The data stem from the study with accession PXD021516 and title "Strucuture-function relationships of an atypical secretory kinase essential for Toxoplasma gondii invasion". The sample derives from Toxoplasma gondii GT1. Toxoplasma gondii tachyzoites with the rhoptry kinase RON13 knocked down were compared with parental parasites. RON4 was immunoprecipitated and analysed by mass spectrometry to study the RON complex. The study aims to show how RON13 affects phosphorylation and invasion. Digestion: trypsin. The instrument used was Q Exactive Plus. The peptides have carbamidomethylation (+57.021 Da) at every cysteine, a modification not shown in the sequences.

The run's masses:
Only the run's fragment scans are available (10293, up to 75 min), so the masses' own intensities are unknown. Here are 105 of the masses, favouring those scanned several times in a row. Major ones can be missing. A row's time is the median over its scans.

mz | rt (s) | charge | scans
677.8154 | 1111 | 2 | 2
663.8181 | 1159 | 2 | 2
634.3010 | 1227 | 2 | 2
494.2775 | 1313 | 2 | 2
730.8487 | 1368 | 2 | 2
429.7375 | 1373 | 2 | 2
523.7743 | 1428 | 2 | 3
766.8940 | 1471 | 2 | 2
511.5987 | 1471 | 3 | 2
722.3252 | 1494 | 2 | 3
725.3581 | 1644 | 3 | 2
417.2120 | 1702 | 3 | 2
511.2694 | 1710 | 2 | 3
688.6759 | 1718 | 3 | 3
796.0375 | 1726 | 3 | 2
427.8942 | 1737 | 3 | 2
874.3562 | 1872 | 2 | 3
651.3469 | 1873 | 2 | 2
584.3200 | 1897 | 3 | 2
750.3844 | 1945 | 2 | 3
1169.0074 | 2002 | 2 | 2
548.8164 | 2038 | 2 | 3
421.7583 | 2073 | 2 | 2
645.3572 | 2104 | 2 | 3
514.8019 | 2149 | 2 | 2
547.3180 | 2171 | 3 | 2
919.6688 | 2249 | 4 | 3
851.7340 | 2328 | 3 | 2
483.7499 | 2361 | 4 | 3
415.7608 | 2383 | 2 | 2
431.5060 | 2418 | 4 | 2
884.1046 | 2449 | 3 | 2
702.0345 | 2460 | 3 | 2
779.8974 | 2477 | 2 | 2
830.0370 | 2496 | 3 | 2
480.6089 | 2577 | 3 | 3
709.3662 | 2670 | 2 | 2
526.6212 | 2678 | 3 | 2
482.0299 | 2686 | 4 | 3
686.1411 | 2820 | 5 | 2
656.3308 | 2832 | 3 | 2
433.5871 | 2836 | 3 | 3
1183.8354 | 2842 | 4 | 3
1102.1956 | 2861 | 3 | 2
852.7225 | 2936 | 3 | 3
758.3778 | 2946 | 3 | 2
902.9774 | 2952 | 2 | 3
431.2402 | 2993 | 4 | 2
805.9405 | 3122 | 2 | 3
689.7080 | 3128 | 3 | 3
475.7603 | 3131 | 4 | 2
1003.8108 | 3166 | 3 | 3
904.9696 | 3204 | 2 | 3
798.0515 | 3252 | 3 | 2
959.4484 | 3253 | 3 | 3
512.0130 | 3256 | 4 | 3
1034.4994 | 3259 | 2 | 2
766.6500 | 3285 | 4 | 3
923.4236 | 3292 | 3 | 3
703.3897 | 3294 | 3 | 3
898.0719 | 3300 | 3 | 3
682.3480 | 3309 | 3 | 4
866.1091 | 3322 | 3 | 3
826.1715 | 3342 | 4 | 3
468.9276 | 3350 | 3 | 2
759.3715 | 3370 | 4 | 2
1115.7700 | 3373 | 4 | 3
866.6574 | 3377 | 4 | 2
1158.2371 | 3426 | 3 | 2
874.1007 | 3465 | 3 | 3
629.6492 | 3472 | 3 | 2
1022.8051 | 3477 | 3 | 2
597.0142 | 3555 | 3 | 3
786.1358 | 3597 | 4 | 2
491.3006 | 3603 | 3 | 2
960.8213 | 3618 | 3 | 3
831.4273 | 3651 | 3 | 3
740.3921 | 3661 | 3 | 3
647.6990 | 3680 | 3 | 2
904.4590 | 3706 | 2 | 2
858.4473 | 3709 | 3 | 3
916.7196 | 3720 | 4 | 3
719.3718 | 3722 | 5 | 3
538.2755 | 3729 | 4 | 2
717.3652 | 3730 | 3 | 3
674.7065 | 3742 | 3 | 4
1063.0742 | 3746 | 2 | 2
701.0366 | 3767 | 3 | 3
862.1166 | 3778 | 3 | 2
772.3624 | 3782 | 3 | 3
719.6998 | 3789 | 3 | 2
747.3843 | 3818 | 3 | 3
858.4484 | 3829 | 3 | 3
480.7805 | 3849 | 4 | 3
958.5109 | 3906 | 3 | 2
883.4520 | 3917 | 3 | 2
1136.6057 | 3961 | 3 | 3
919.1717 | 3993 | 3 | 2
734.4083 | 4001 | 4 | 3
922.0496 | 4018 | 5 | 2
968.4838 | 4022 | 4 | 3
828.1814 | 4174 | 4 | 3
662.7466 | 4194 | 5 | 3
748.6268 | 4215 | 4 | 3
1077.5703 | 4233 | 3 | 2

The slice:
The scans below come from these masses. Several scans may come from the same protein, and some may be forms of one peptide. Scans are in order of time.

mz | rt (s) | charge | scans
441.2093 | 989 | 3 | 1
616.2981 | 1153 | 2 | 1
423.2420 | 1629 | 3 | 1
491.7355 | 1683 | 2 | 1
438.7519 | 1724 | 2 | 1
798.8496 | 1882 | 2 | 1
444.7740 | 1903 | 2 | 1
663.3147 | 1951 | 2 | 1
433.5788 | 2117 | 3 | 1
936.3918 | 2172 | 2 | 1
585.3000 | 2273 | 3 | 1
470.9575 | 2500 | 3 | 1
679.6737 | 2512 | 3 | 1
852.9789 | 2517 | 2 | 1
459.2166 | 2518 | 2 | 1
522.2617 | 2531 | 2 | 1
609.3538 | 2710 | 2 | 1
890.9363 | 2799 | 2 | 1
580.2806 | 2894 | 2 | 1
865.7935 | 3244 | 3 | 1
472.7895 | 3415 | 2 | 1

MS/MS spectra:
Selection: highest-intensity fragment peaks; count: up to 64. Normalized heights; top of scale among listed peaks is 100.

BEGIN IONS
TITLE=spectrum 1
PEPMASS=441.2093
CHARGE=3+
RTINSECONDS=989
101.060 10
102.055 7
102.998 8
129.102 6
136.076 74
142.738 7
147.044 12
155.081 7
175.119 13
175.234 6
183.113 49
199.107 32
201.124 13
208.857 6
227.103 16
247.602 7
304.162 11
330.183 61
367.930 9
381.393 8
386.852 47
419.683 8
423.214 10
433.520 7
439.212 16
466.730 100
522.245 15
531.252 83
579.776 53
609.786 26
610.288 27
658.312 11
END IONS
Ions assigned:
102.055 → immonium E
136.076 → immonium Y
175.119 → y1
199.107 → internal PE-CO
227.103 → internal PE
330.183 → y6^2
386.852 → y11^3
423.214 → y8^2
466.730 → y9^2
522.245 → y10-H2O^2
531.252 → y10^2
579.776 → y11^2
Matches:
1. YPESADGSRPSR (confident)
Source protein: Pre-mRNA-splicing regulator WTAP (TGRH88_024340, A0A7J6KAN2)

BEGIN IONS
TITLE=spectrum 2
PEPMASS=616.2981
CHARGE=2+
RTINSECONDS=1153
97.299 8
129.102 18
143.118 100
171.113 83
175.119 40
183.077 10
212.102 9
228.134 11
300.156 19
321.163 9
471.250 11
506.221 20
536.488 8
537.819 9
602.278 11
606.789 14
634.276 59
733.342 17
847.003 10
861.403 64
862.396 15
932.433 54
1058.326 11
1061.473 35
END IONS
Ions assigned:
143.118 → a2
171.113 → b2
175.119 → y1
228.134 → internal VQ
300.156 → b3
506.221 → y4
634.276 → y5
733.342 → y6
861.403 → y8
932.433 → y9
1061.473 → y10
Matches:
1. AVEAGAVQSEDR (confident)
Source protein: Pre-mRNA-splicing regulator WTAP (TGRH88_024340, A0A7J6KAN2)

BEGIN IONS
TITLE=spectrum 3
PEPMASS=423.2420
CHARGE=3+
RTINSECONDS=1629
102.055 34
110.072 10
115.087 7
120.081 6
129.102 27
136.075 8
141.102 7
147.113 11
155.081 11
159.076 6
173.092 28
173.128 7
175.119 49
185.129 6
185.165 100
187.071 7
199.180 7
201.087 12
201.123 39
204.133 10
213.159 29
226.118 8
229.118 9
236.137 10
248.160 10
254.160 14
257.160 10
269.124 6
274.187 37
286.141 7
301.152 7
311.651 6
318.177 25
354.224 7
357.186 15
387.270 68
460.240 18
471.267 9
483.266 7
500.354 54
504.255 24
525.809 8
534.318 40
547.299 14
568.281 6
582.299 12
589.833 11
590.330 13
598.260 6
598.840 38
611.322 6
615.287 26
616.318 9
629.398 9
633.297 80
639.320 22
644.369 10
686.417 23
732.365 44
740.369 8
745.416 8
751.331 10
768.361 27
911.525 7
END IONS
Ions assigned:
102.055 → immonium E
159.076 → internal GE-CO
173.092 → a2
175.119 → y1
185.165 → internal LV-CO
187.071 → internal GE
201.087 → b2
213.159 → internal LV
226.118 → internal PQ
254.160 → internal RP
257.160 → y2-NH3
274.187 → y2
311.651 → b6-NH3^2
357.186 → b3
387.270 → y3
500.354 → y4
525.809 → y9-NH3^2
534.318 → y9^2
547.299 → b10^2
582.299 → b5
589.833 → y10-H2O^2
590.330 → y10-NH3^2
598.840 → y10^2
611.322 → a6
629.398 → y5
639.320 → b6
686.417 → y6
740.369 → a7
751.331 → b7-NH3
768.361 → b7
911.525 → y8
Matches:
1. AERPQGELLVR (confident)
Source protein: AMP-binding enzyme domain-containing protein (TGGT1_310150, S7W186)

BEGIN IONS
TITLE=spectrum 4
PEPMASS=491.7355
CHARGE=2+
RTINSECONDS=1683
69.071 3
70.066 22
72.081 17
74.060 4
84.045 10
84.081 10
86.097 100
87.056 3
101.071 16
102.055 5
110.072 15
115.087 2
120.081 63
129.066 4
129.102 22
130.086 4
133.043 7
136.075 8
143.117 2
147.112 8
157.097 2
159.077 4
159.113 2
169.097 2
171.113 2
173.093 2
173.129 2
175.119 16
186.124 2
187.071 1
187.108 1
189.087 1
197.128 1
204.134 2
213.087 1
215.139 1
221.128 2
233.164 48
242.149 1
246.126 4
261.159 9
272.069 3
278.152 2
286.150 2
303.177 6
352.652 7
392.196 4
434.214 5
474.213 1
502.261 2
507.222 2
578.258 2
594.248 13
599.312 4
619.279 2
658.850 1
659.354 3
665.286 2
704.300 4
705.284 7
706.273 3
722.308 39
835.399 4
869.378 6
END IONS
Ions assigned:
84.081 → immonium K-NH3
86.097 → immonium L/I
87.056 → immonium N
120.081 → immonium F
129.102 → y1-H2O
130.086 → y1-NH3
147.112 → y1
159.077 → internal SA
187.071 → internal AD
233.164 → a2
261.159 → b2
278.152 → y2
352.652 → y7-H2O^2
392.196 → y3
507.222 → y4
578.258 → y5
665.286 → y6
704.300 → y7-H2O
705.284 → y7-NH3
722.308 → y7
869.378 → y8
Matches:
1. IFGSADNMK (confident)
Source protein: AMP-binding enzyme domain-containing protein (TGGT1_310150, S7W186)

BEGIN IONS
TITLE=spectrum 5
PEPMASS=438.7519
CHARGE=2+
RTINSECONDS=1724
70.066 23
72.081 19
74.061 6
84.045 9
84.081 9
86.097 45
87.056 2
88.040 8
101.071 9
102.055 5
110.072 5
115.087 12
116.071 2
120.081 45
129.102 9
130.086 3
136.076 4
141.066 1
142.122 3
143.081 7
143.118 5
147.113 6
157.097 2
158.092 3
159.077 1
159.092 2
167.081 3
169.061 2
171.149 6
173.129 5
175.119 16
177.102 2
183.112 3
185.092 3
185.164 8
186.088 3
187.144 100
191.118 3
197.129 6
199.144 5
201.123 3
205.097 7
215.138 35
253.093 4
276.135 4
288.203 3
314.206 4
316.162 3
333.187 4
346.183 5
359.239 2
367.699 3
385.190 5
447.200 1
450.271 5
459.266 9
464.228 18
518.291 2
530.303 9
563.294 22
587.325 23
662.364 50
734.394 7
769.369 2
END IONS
Ions assigned:
72.081 → immonium V
74.061 → a1
86.097 → immonium L/I
141.066 → internal SA-H2O
158.092 → y1-NH3
159.077 → internal SA
171.149 → internal VV-CO
175.119 → y1
187.144 → a2
197.129 → b2-H2O
199.144 → internal VV
215.138 → b2
314.206 → b3
316.162 → y3-NH3
333.187 → y3
447.200 → y4-NH3
464.228 → y4
563.294 → y5
662.364 → y6
Matches:
1. TIVVMSAR (confident)
Source protein: AMP-binding enzyme domain-containing protein (TGGT1_310150, S7W186)

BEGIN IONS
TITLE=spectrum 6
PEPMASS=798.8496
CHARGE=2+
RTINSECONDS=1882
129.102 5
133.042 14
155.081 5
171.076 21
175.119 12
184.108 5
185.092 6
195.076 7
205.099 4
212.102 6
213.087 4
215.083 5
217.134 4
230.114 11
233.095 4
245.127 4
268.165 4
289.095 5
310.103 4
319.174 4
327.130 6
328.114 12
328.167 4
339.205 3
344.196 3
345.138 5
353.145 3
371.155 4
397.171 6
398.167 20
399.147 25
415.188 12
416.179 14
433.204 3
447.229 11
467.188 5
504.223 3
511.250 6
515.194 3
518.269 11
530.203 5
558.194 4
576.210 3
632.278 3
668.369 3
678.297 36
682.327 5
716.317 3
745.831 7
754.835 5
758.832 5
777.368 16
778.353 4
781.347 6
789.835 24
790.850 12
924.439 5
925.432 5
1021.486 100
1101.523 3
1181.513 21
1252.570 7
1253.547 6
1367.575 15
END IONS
Ions assigned:
133.042 → immonium C(cam)
175.119 → y1
212.102 → b2-H2O
213.087 → b2-NH3
217.134 → internal PF-CO
230.114 → b2
245.127 → internal PF
289.095 → internal CAG
319.174 → y3
327.130 → b3-H2O
328.114 → b3-NH3
344.196 → internal PFV
345.138 → b3
398.167 → b4-H2O
399.147 → b4-NH3
416.179 → b4
447.229 → y5
511.250 → y10^2
518.269 → y6
558.194 → b5-H2O
576.210 → b5
678.297 → y7
777.368 → y8
789.835 → parent-H2O^2
924.439 → y9
1021.486 → y10
1181.513 → y11
1252.570 → y12
1367.575 → y13
Matches:
1. QTDACPFVCAGASGR (confident)
Source protein: Putative quinone oxidoreductase (TGGT1_244870A, S7W0T6)

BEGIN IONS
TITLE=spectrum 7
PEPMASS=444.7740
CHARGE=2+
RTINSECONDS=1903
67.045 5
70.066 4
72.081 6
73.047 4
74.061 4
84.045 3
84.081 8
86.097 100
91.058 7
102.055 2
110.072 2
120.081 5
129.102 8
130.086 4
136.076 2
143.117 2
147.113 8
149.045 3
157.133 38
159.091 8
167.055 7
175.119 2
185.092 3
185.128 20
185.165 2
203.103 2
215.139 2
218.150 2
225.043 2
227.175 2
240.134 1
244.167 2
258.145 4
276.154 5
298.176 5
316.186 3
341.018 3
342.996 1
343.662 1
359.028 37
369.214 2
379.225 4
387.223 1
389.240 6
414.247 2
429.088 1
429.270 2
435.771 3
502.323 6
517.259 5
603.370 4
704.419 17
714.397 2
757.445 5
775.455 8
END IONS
Ions assigned:
74.061 → immonium T
84.045 → immonium E-H2O
84.081 → immonium K-NH3
86.097 → immonium L/I
102.055 → immonium E
129.102 → y1-H2O
130.086 → y1-NH3
147.113 → y1
157.133 → a2
185.092 → internal TT-H2O
185.128 → b2
203.103 → internal TT
215.139 → internal TL
227.175 → internal LL
258.145 → y2-H2O
276.154 → y2
298.176 → internal TTL-H2O
316.186 → internal TTL
369.214 → b4-H2O
379.225 → y7-H2O^2
387.223 → b4
389.240 → y3
429.270 → internal TTLL
435.771 → parent-H2O^2
502.323 → y4
603.370 → y5
704.419 → y6
757.445 → y7-H2O
775.455 → y7
Matches:
1. LATTLLEK (confident)
Source protein: AMP-binding enzyme domain-containing protein (TGGT1_310150, S7W186)

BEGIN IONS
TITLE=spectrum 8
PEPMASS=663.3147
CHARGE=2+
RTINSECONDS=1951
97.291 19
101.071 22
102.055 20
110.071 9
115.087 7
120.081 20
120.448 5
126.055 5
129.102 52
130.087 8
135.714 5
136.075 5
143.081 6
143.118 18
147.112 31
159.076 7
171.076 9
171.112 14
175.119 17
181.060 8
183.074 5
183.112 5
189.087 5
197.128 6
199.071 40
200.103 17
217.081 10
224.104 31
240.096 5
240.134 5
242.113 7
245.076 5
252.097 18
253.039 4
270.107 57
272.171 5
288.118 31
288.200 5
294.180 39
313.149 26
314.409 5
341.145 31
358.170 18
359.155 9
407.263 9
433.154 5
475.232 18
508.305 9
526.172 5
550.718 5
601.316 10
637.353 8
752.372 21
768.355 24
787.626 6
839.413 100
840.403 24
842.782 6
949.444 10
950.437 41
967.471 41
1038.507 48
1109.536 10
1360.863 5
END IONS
Ions assigned:
101.071 → immonium Q
102.055 → a1
115.087 → internal AA-CO
120.081 → immonium F
129.102 → y1-H2O
130.087 → y1-NH3
143.081 → internal AA
147.112 → y1
159.076 → internal SA
189.087 → a2
199.071 → b2-H2O
200.103 → internal AQ
217.081 → b2
245.076 → internal DE
270.107 → b3-H2O
288.118 → b3
294.180 → y2
341.145 → b4-H2O
358.170 → internal SAAQ
359.155 → b4
407.263 → y3
433.154 → internal SDET
475.232 → y8-H2O^2
508.305 → y4
637.353 → y5
752.372 → y6
839.413 → y7
950.437 → y8-NH3
967.471 → y8
1038.507 → y9
1109.536 → y10
Matches:
1. ESAAQSDETLFK (confident)
Source protein: AMP-binding enzyme domain-containing protein (TGGT1_310150, S7W186)

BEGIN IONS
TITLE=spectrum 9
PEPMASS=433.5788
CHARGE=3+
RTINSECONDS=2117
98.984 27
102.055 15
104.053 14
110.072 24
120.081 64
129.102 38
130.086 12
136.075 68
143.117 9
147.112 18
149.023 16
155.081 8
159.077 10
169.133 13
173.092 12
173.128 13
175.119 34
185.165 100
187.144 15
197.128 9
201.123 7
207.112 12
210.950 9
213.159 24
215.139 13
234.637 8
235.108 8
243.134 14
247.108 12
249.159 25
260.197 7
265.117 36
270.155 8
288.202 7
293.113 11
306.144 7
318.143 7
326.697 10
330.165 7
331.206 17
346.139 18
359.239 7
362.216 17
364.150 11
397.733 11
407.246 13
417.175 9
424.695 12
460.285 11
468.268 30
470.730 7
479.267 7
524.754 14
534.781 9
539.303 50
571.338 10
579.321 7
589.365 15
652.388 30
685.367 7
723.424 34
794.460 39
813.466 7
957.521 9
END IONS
Ions assigned:
102.055 → immonium E
110.072 → immonium H
136.075 → immonium Y
175.119 → y1
185.165 → a2
207.112 → internal YA-CO
213.159 → b2
215.139 → internal IE-CO
234.637 → y4^2
235.108 → internal YA
243.134 → internal IE
265.117 → internal EY-CO
270.155 → y5^2
293.113 → internal EY
306.144 → internal YAA
326.697 → y6^2
331.206 → y3
346.139 → internal EYA-H2O
362.216 → y7^2
364.150 → internal EYA
397.733 → y8^2
468.268 → y4
479.267 → y9^2
534.781 → y10-H2O^2
539.303 → y5
652.388 → y6
723.424 → y7
794.460 → y8
957.521 → y9
Matches:
1. VIEYAALAHGVR (confident)
Source protein: AMP-binding enzyme domain-containing protein (TGGT1_310150, S7W186)

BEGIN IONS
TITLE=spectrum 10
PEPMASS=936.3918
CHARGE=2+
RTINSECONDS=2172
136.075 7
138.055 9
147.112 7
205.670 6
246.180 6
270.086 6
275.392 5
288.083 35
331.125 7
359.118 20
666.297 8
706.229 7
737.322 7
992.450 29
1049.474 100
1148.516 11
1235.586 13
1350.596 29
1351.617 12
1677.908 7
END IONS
Ions assigned:
136.075 → immonium Y
147.112 → y1
246.180 → y2
288.083 → b3
331.125 → a4
359.118 → b4
666.297 → y5
706.229 → b7-H2O
737.322 → y6
992.450 → y9
1049.474 → y10
1235.586 → y12
1350.596 → y13
Matches:
1. GDDAYDSVGGPTACMEVK (confident)
Source protein: AMP-binding enzyme domain-containing protein (TGGT1_310150, S7W186)

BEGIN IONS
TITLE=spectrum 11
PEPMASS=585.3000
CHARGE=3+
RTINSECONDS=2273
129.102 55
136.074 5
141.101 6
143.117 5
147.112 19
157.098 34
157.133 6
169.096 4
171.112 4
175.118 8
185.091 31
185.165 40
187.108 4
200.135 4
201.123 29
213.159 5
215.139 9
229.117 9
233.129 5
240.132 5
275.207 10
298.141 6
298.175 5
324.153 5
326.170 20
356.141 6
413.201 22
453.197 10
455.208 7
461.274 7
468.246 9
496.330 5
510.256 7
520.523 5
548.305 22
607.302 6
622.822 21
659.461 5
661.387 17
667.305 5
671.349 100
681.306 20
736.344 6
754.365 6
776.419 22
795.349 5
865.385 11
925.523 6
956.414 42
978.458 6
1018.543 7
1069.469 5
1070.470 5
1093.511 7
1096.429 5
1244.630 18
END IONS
Ions assigned:
129.102 → y1-H2O
147.112 → y1
157.098 → a2
185.091 → b2
201.123 → internal LS
229.117 → internal LD
275.207 → y2
298.175 → b3
324.153 → internal PPE
326.170 → internal PLD
413.201 → b4
453.197 → internal PPEE
461.274 → y4
510.256 → b5
548.305 → y5
607.302 → b6
622.822 → y11^2
661.387 → y6
671.349 → y12^2
681.306 → internal PPEELD
736.344 → b7
776.419 → y7
865.385 → b8
1018.543 → y9
1093.511 → b10
1244.630 → y11
Matches:
1. SPLDPPEELDLSGEKK (confident)
Source protein: AMP-binding enzyme domain-containing protein (TGGT1_310150, S7W186)

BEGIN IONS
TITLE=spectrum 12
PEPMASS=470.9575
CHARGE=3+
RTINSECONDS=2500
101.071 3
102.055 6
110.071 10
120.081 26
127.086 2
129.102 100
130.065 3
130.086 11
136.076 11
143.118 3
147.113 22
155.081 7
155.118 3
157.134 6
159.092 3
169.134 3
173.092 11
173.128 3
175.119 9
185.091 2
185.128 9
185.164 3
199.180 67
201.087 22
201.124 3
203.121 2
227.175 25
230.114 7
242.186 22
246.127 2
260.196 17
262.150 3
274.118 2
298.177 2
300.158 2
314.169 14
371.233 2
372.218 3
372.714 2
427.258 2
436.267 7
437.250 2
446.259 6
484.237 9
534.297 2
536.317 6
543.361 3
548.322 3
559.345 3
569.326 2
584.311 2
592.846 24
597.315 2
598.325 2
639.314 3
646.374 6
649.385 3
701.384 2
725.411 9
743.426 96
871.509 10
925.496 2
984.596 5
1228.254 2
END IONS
Ions assigned:
102.055 → immonium E
129.102 → y1-H2O
130.086 → y1-NH3
147.113 → y1
157.134 → internal LA-CO
173.092 → internal AE-CO
173.128 → internal SL-CO
185.091 → internal PS
185.128 → internal LA
199.180 → a2
201.087 → internal AE
201.124 → internal SL
227.175 → b2
242.186 → y2-H2O
260.196 → y2
298.177 → internal PSL
314.169 → internal LAE
371.233 → y3-H2O
372.218 → y7^2
427.258 → b4
436.267 → y8^2
446.259 → y4
484.237 → internal PSLGE
548.322 → y10-H2O^2
559.345 → y5
592.846 → y11^2
646.374 → y6
649.385 → y12^2
725.411 → y7-H2O
743.426 → y7
871.509 → y8
984.596 → y9
Matches:
1. LLAELKPSLGELK (confident)
Source protein: AMP-binding enzyme domain-containing protein (TGGT1_310150, S7W186)

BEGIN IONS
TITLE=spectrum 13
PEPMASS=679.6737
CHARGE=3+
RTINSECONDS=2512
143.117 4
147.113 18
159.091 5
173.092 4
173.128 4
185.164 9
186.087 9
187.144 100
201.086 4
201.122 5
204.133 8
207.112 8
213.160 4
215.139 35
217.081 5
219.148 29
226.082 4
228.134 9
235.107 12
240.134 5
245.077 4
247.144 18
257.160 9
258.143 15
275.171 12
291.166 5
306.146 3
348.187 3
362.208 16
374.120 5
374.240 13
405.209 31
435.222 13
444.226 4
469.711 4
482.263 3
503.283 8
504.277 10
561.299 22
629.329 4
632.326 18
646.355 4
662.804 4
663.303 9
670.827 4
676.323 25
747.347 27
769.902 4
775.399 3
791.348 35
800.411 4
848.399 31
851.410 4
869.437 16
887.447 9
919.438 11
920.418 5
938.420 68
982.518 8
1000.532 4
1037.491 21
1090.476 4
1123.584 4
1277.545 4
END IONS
Ions assigned:
147.113 → y1
173.092 → internal TA
173.128 → internal SL-CO
185.164 → internal LV-CO
187.144 → internal LT-CO
201.086 → internal AE
201.122 → internal SL
204.133 → y2
213.160 → internal LV
215.139 → internal LT
217.081 → internal ES
219.148 → internal VF-CO
240.134 → b2-NH3
247.144 → internal VF
257.160 → b2
258.143 → internal KE
291.166 → y3
348.187 → y4
405.209 → y5
435.222 → b8-H2O^2
444.226 → b8^2
469.711 → y10^2
482.263 → b4-NH3
504.277 → y6
561.299 → y7
676.323 → y8
791.348 → y9
800.411 → b7
869.437 → b8-H2O
887.447 → b8
920.418 → y10-H2O
938.420 → y10
982.518 → b9-H2O
1000.532 → b9
1037.491 → y11
Matches:
1. QKELTAESLVFDDGVGGSGK (confident)
Source protein: AMP-binding enzyme domain-containing protein (TGGT1_310150, S7W186)

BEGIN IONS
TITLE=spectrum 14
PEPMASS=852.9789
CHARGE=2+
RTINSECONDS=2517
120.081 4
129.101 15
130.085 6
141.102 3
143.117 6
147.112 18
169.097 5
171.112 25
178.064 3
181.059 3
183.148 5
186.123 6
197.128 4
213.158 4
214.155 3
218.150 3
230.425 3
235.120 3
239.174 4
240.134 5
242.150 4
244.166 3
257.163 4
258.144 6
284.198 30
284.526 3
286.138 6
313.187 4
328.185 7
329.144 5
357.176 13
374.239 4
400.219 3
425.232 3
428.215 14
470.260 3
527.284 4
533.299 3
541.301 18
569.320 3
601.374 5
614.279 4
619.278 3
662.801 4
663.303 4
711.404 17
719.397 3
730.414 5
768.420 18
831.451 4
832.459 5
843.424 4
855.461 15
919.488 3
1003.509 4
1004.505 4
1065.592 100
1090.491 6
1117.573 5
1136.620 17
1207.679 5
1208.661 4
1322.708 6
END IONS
Ions assigned:
129.101 → y1-H2O
130.085 → y1-NH3
141.102 → internal AP-CO
143.117 → a2
147.112 → y1
169.097 → internal AP
171.112 → b2
213.158 → internal VL
218.150 → y2
240.134 → internal AAP
258.144 → internal LSG
284.198 → b3
286.138 → internal VDA
328.185 → internal LVD
357.176 → internal VDAA
533.299 → y11^2
569.320 → b6
711.404 → y7
719.397 → b8-H2O
768.420 → y8
855.461 → y9
1065.592 → y11
1136.620 → y12
1207.679 → y13
1322.708 → y14
Matches:
1. AVLVDAAPLSGPPAVEAK (confident)
Source protein: Putative quinone oxidoreductase (TGGT1_244870A, S7W0T6)

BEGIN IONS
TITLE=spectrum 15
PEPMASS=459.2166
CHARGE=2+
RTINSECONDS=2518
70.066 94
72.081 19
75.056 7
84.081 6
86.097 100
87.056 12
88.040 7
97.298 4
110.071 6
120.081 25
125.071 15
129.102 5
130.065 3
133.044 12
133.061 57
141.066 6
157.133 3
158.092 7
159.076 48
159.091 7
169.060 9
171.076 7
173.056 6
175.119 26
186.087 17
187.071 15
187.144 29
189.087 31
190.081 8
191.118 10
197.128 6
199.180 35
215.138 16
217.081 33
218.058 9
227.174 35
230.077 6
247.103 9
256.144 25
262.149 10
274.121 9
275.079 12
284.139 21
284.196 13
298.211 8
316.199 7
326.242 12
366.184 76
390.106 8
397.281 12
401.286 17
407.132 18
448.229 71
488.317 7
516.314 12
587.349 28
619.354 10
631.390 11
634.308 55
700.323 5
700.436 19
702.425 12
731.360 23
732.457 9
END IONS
Ions assigned:
70.066 → immonium P
88.040 → a1
158.092 → y1-NH3
159.076 → a2
159.091 → immonium W
169.060 → b2-H2O
175.119 → y1
187.071 → b2
262.149 → y2
366.184 → y5^2
448.229 → y3
634.308 → y4
731.360 → y5
Matches:
1. DAPWWSR (confident)
Source protein: AMP-binding enzyme domain-containing protein (TGGT1_310150, S7W186)

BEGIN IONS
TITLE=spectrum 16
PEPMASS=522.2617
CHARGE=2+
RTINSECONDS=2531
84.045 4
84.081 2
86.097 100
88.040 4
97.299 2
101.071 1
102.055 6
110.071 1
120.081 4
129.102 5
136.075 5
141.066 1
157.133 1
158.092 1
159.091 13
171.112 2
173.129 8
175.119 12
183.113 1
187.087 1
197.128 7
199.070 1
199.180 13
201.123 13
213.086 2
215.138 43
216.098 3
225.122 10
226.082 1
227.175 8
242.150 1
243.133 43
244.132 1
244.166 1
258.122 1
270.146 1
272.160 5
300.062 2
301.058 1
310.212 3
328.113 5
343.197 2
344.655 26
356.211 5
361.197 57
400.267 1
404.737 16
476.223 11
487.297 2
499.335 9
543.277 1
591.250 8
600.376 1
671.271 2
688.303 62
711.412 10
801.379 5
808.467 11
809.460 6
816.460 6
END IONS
Ions assigned:
84.045 → immonium E-H2O
86.097 → immonium L/I
88.040 → immonium D
102.055 → a1
158.092 → y1-NH3
159.091 → immonium W
175.119 → y1
213.086 → internal PD
215.138 → a2
225.122 → b2-H2O
243.133 → b2
328.113 → internal PDD
344.655 → y5^2
361.197 → y2
476.223 → y3
591.250 → y4
671.271 → y5-NH3
688.303 → y5
801.379 → y6
Matches:
1. ELIPDDWR (confident)
Source protein: AMP-binding enzyme domain-containing protein (TGGT1_310150, S7W186)
Likely also present: ILTVAAWPPDVPKR/3 at m/z 521.64, with b2 227.175, y3 400.267, y4 499.335, y6 711.412, y7 808.467

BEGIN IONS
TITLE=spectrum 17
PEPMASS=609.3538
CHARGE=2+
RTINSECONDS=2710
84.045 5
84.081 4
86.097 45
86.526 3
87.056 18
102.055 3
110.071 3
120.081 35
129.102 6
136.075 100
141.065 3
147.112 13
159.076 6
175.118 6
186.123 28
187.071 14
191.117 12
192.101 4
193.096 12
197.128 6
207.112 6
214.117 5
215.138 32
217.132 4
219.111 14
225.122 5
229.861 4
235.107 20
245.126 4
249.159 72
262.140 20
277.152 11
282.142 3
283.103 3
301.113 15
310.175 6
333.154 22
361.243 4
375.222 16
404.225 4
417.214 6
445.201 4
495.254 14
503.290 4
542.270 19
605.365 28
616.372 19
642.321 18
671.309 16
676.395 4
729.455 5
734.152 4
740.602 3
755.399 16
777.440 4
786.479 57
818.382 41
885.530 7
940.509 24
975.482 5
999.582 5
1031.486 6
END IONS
Ions assigned:
84.045 → immonium Q-NH3
86.097 → immonium L/I
87.056 → immonium N
120.081 → immonium F
175.118 → y1
191.117 → a2
219.111 → b2
245.126 → y2-NH3
333.154 → b3
503.290 → y4
616.372 → y5
729.455 → y6
786.479 → y7
999.582 → y9
Matches:
1. FANVGILLQSR (confident)
Source protein: AMP-binding enzyme domain-containing protein (TGGT1_310150, S7W186)
Likely also present: GENVFEGYFR/2 at m/z 609.28, with b2 187.071, b3 301.113, y4 542.270, y5 671.309, y6 818.382, y8 1031.486

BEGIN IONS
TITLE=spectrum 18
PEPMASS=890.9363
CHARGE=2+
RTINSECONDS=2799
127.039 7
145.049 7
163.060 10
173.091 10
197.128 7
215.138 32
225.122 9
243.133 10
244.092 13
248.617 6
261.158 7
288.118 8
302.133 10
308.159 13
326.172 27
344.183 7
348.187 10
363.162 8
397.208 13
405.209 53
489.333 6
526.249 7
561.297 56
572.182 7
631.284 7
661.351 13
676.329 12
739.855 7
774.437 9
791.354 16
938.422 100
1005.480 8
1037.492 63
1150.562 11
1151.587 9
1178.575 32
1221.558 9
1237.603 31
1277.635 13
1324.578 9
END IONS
Against scan 13, this peptide measures about 256.14 Da lighter. Shared peaks include scan 13's y4, y5, y7, y8, y9, y10 and y11.
Ions assigned:
173.091 → internal TA
215.138 → a2
225.122 → b2-H2O
243.133 → b2
288.118 → internal AES
302.133 → internal TAE
326.172 → b3-H2O
344.183 → b3
348.187 → y4
397.208 → b4-H2O
405.209 → y5
526.249 → b5-H2O
561.297 → y7
631.284 → b6
676.329 → y8
791.354 → y9
938.422 → y10
1037.492 → y11
1150.562 → y12
1237.603 → y13
Matches:
1. ELTAESLVFDDGVGGSGK (confident)
Source protein: AMP-binding enzyme domain-containing protein (TGGT1_310150, S7W186)

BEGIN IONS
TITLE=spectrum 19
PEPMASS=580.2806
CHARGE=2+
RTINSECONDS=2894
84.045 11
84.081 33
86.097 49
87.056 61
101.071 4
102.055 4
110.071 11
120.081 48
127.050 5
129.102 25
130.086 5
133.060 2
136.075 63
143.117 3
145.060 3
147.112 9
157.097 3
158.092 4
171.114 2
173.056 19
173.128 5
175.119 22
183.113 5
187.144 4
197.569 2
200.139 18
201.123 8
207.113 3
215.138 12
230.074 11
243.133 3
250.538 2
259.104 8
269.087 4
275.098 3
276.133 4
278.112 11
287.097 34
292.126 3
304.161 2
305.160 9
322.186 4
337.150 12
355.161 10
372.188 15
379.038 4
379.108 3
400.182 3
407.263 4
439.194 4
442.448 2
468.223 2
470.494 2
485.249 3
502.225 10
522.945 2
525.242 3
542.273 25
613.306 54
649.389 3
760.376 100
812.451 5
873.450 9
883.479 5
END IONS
Ions assigned:
86.097 → immonium L/I
87.056 → immonium N
120.081 → immonium F
136.075 → immonium Y
145.060 → a2
158.092 → y1-NH3
173.056 → b2
175.119 → y1
259.104 → a3
269.087 → b3-H2O
276.133 → internal FAG
287.097 → b3
292.126 → internal AGY
305.160 → y2-NH3
322.186 → y2
372.188 → a4
400.182 → b4
439.194 → internal FAGY
468.223 → y3-NH3
485.249 → y3
525.242 → y4-NH3
542.273 → y4
613.306 → y5
760.376 → y6
873.450 → y7
Matches:
1. GDNIFAGYFR (confident)
Source protein: AMP-binding enzyme domain-containing protein (TGGT1_310150, S7W186)
Likely also present: GGYAYLEFIK/2 at m/z 580.80, with y1 147.112, b3 278.112, y3 407.263, y5 649.389, y6 812.451

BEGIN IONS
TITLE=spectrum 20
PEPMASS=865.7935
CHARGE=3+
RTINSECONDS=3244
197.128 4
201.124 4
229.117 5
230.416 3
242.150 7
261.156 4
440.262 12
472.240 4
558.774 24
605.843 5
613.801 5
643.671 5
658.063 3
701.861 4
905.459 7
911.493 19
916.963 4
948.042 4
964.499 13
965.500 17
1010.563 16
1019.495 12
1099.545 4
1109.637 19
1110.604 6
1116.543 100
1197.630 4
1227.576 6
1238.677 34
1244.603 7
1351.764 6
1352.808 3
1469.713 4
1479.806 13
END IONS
Ions assigned:
201.124 → internal VE-CO
229.117 → internal VE
242.150 → internal IQ
558.774 → y10^2
613.801 → y11-H2O^2
905.459 → y8
911.493 → b8
1010.563 → b9
1019.495 → y9
1109.637 → b10
1116.543 → y10
1227.576 → y11-NH3
1238.677 → b11
1244.603 → y11
1351.764 → b12
1469.713 → y13-NH3
1479.806 → b13
Matches:
1. KPWLLTGDVVEIQPNGSMNIIDR (fairly confident)
Source protein: AMP-binding enzyme domain-containing protein (TGGT1_310150, S7W186)

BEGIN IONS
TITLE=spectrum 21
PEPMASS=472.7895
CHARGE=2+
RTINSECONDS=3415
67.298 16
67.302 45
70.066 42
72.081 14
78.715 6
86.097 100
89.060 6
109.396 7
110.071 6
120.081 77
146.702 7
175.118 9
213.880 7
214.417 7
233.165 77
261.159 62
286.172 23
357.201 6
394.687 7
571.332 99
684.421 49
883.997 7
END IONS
Ions assigned:
70.066 → immonium P
86.097 → immonium L/I
120.081 → immonium F
175.118 → y1
233.165 → a2
261.159 → b2
286.172 → y4^2
571.332 → y4
684.421 → y5
Matches:
1. FLLPWLR (leaning)
Source protein: AMP-binding enzyme domain-containing protein (TGGT1_310150, S7W186), if the peptide is right

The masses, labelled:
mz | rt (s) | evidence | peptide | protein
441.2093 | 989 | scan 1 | YPESADGSRPSR | Pre-mRNA-splicing regulator WTAP (A0A7J6KAN2)
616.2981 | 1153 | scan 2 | AVEAGAVQSEDR | Pre-mRNA-splicing regulator WTAP (A0A7J6KAN2)
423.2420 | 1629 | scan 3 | AERPQGELLVR | AMP-binding enzyme domain-containing protein (S7W186)
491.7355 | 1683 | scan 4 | IFGSADNMK | AMP-binding enzyme domain-containing protein (S7W186)
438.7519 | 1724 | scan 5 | TIVVMSAR | AMP-binding enzyme domain-containing protein (S7W186)
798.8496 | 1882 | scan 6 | QTDACPFVCAGASGR | Putative quinone oxidoreductase (S7W0T6)
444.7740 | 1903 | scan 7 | LATTLLEK | AMP-binding enzyme domain-containing protein (S7W186)
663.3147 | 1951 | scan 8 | ESAAQSDETLFK | AMP-binding enzyme domain-containing protein (S7W186)
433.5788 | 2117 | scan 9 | VIEYAALAHGVR | AMP-binding enzyme domain-containing protein (S7W186)
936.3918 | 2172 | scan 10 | GDDAYDSVGGPTACMEVK | AMP-binding enzyme domain-containing protein (S7W186)
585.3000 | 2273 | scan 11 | SPLDPPEELDLSGEKK | AMP-binding enzyme domain-containing protein (S7W186)
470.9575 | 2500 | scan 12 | LLAELKPSLGELK | AMP-binding enzyme domain-containing protein (S7W186)
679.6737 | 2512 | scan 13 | QKELTAESLVFDDGVGGSGK | AMP-binding enzyme domain-containing protein (S7W186)
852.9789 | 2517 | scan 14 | AVLVDAAPLSGPPAVEAK | Putative quinone oxidoreductase (S7W0T6)
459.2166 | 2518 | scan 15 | DAPWWSR | AMP-binding enzyme domain-containing protein (S7W186)
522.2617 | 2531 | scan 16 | ELIPDDWR | AMP-binding enzyme domain-containing protein (S7W186)
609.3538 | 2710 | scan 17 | FANVGILLQSR | AMP-binding enzyme domain-containing protein (S7W186)
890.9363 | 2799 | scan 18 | ELTAESLVFDDGVGGSGK | AMP-binding enzyme domain-containing protein (S7W186)
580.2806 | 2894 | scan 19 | GDNIFAGYFR | AMP-binding enzyme domain-containing protein (S7W186)
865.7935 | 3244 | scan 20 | KPWLLTGDVVEIQPNGSMNIIDR | AMP-binding enzyme domain-containing protein (S7W186)
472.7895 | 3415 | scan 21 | FLLPWLR (uncertain) | AMP-binding enzyme domain-containing protein (S7W186), if the peptide is right

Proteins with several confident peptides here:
- Scans 1 and 2: 2 peptides of Pre-mRNA-splicing regulator WTAP (TGRH88_024340, A0A7J6KAN2). These scans cover residues 34-45 and 274-285 of its 442 residues.
- Scans 3, 4, 5, 7, 8, 9, 10, 11, 12, 13, 15, 16, 17, 18, 19 and 20: 16 peptides of AMP-binding enzyme domain-containing protein (TGGT1_310150, S7W186). These scans cover residues 243-253, 304-340, 434-445, 454-461, 474-481, 532-540, 585-602, 614-677, 747-758 and 849-855 of its 866 residues. Scan 21 may belong here too.
- Scans 6 and 14: 2 peptides of Putative quinone oxidoreductase (TGGT1_244870A, S7W0T6). These scans cover residues 16-33 and 196-210 of its 228 residues.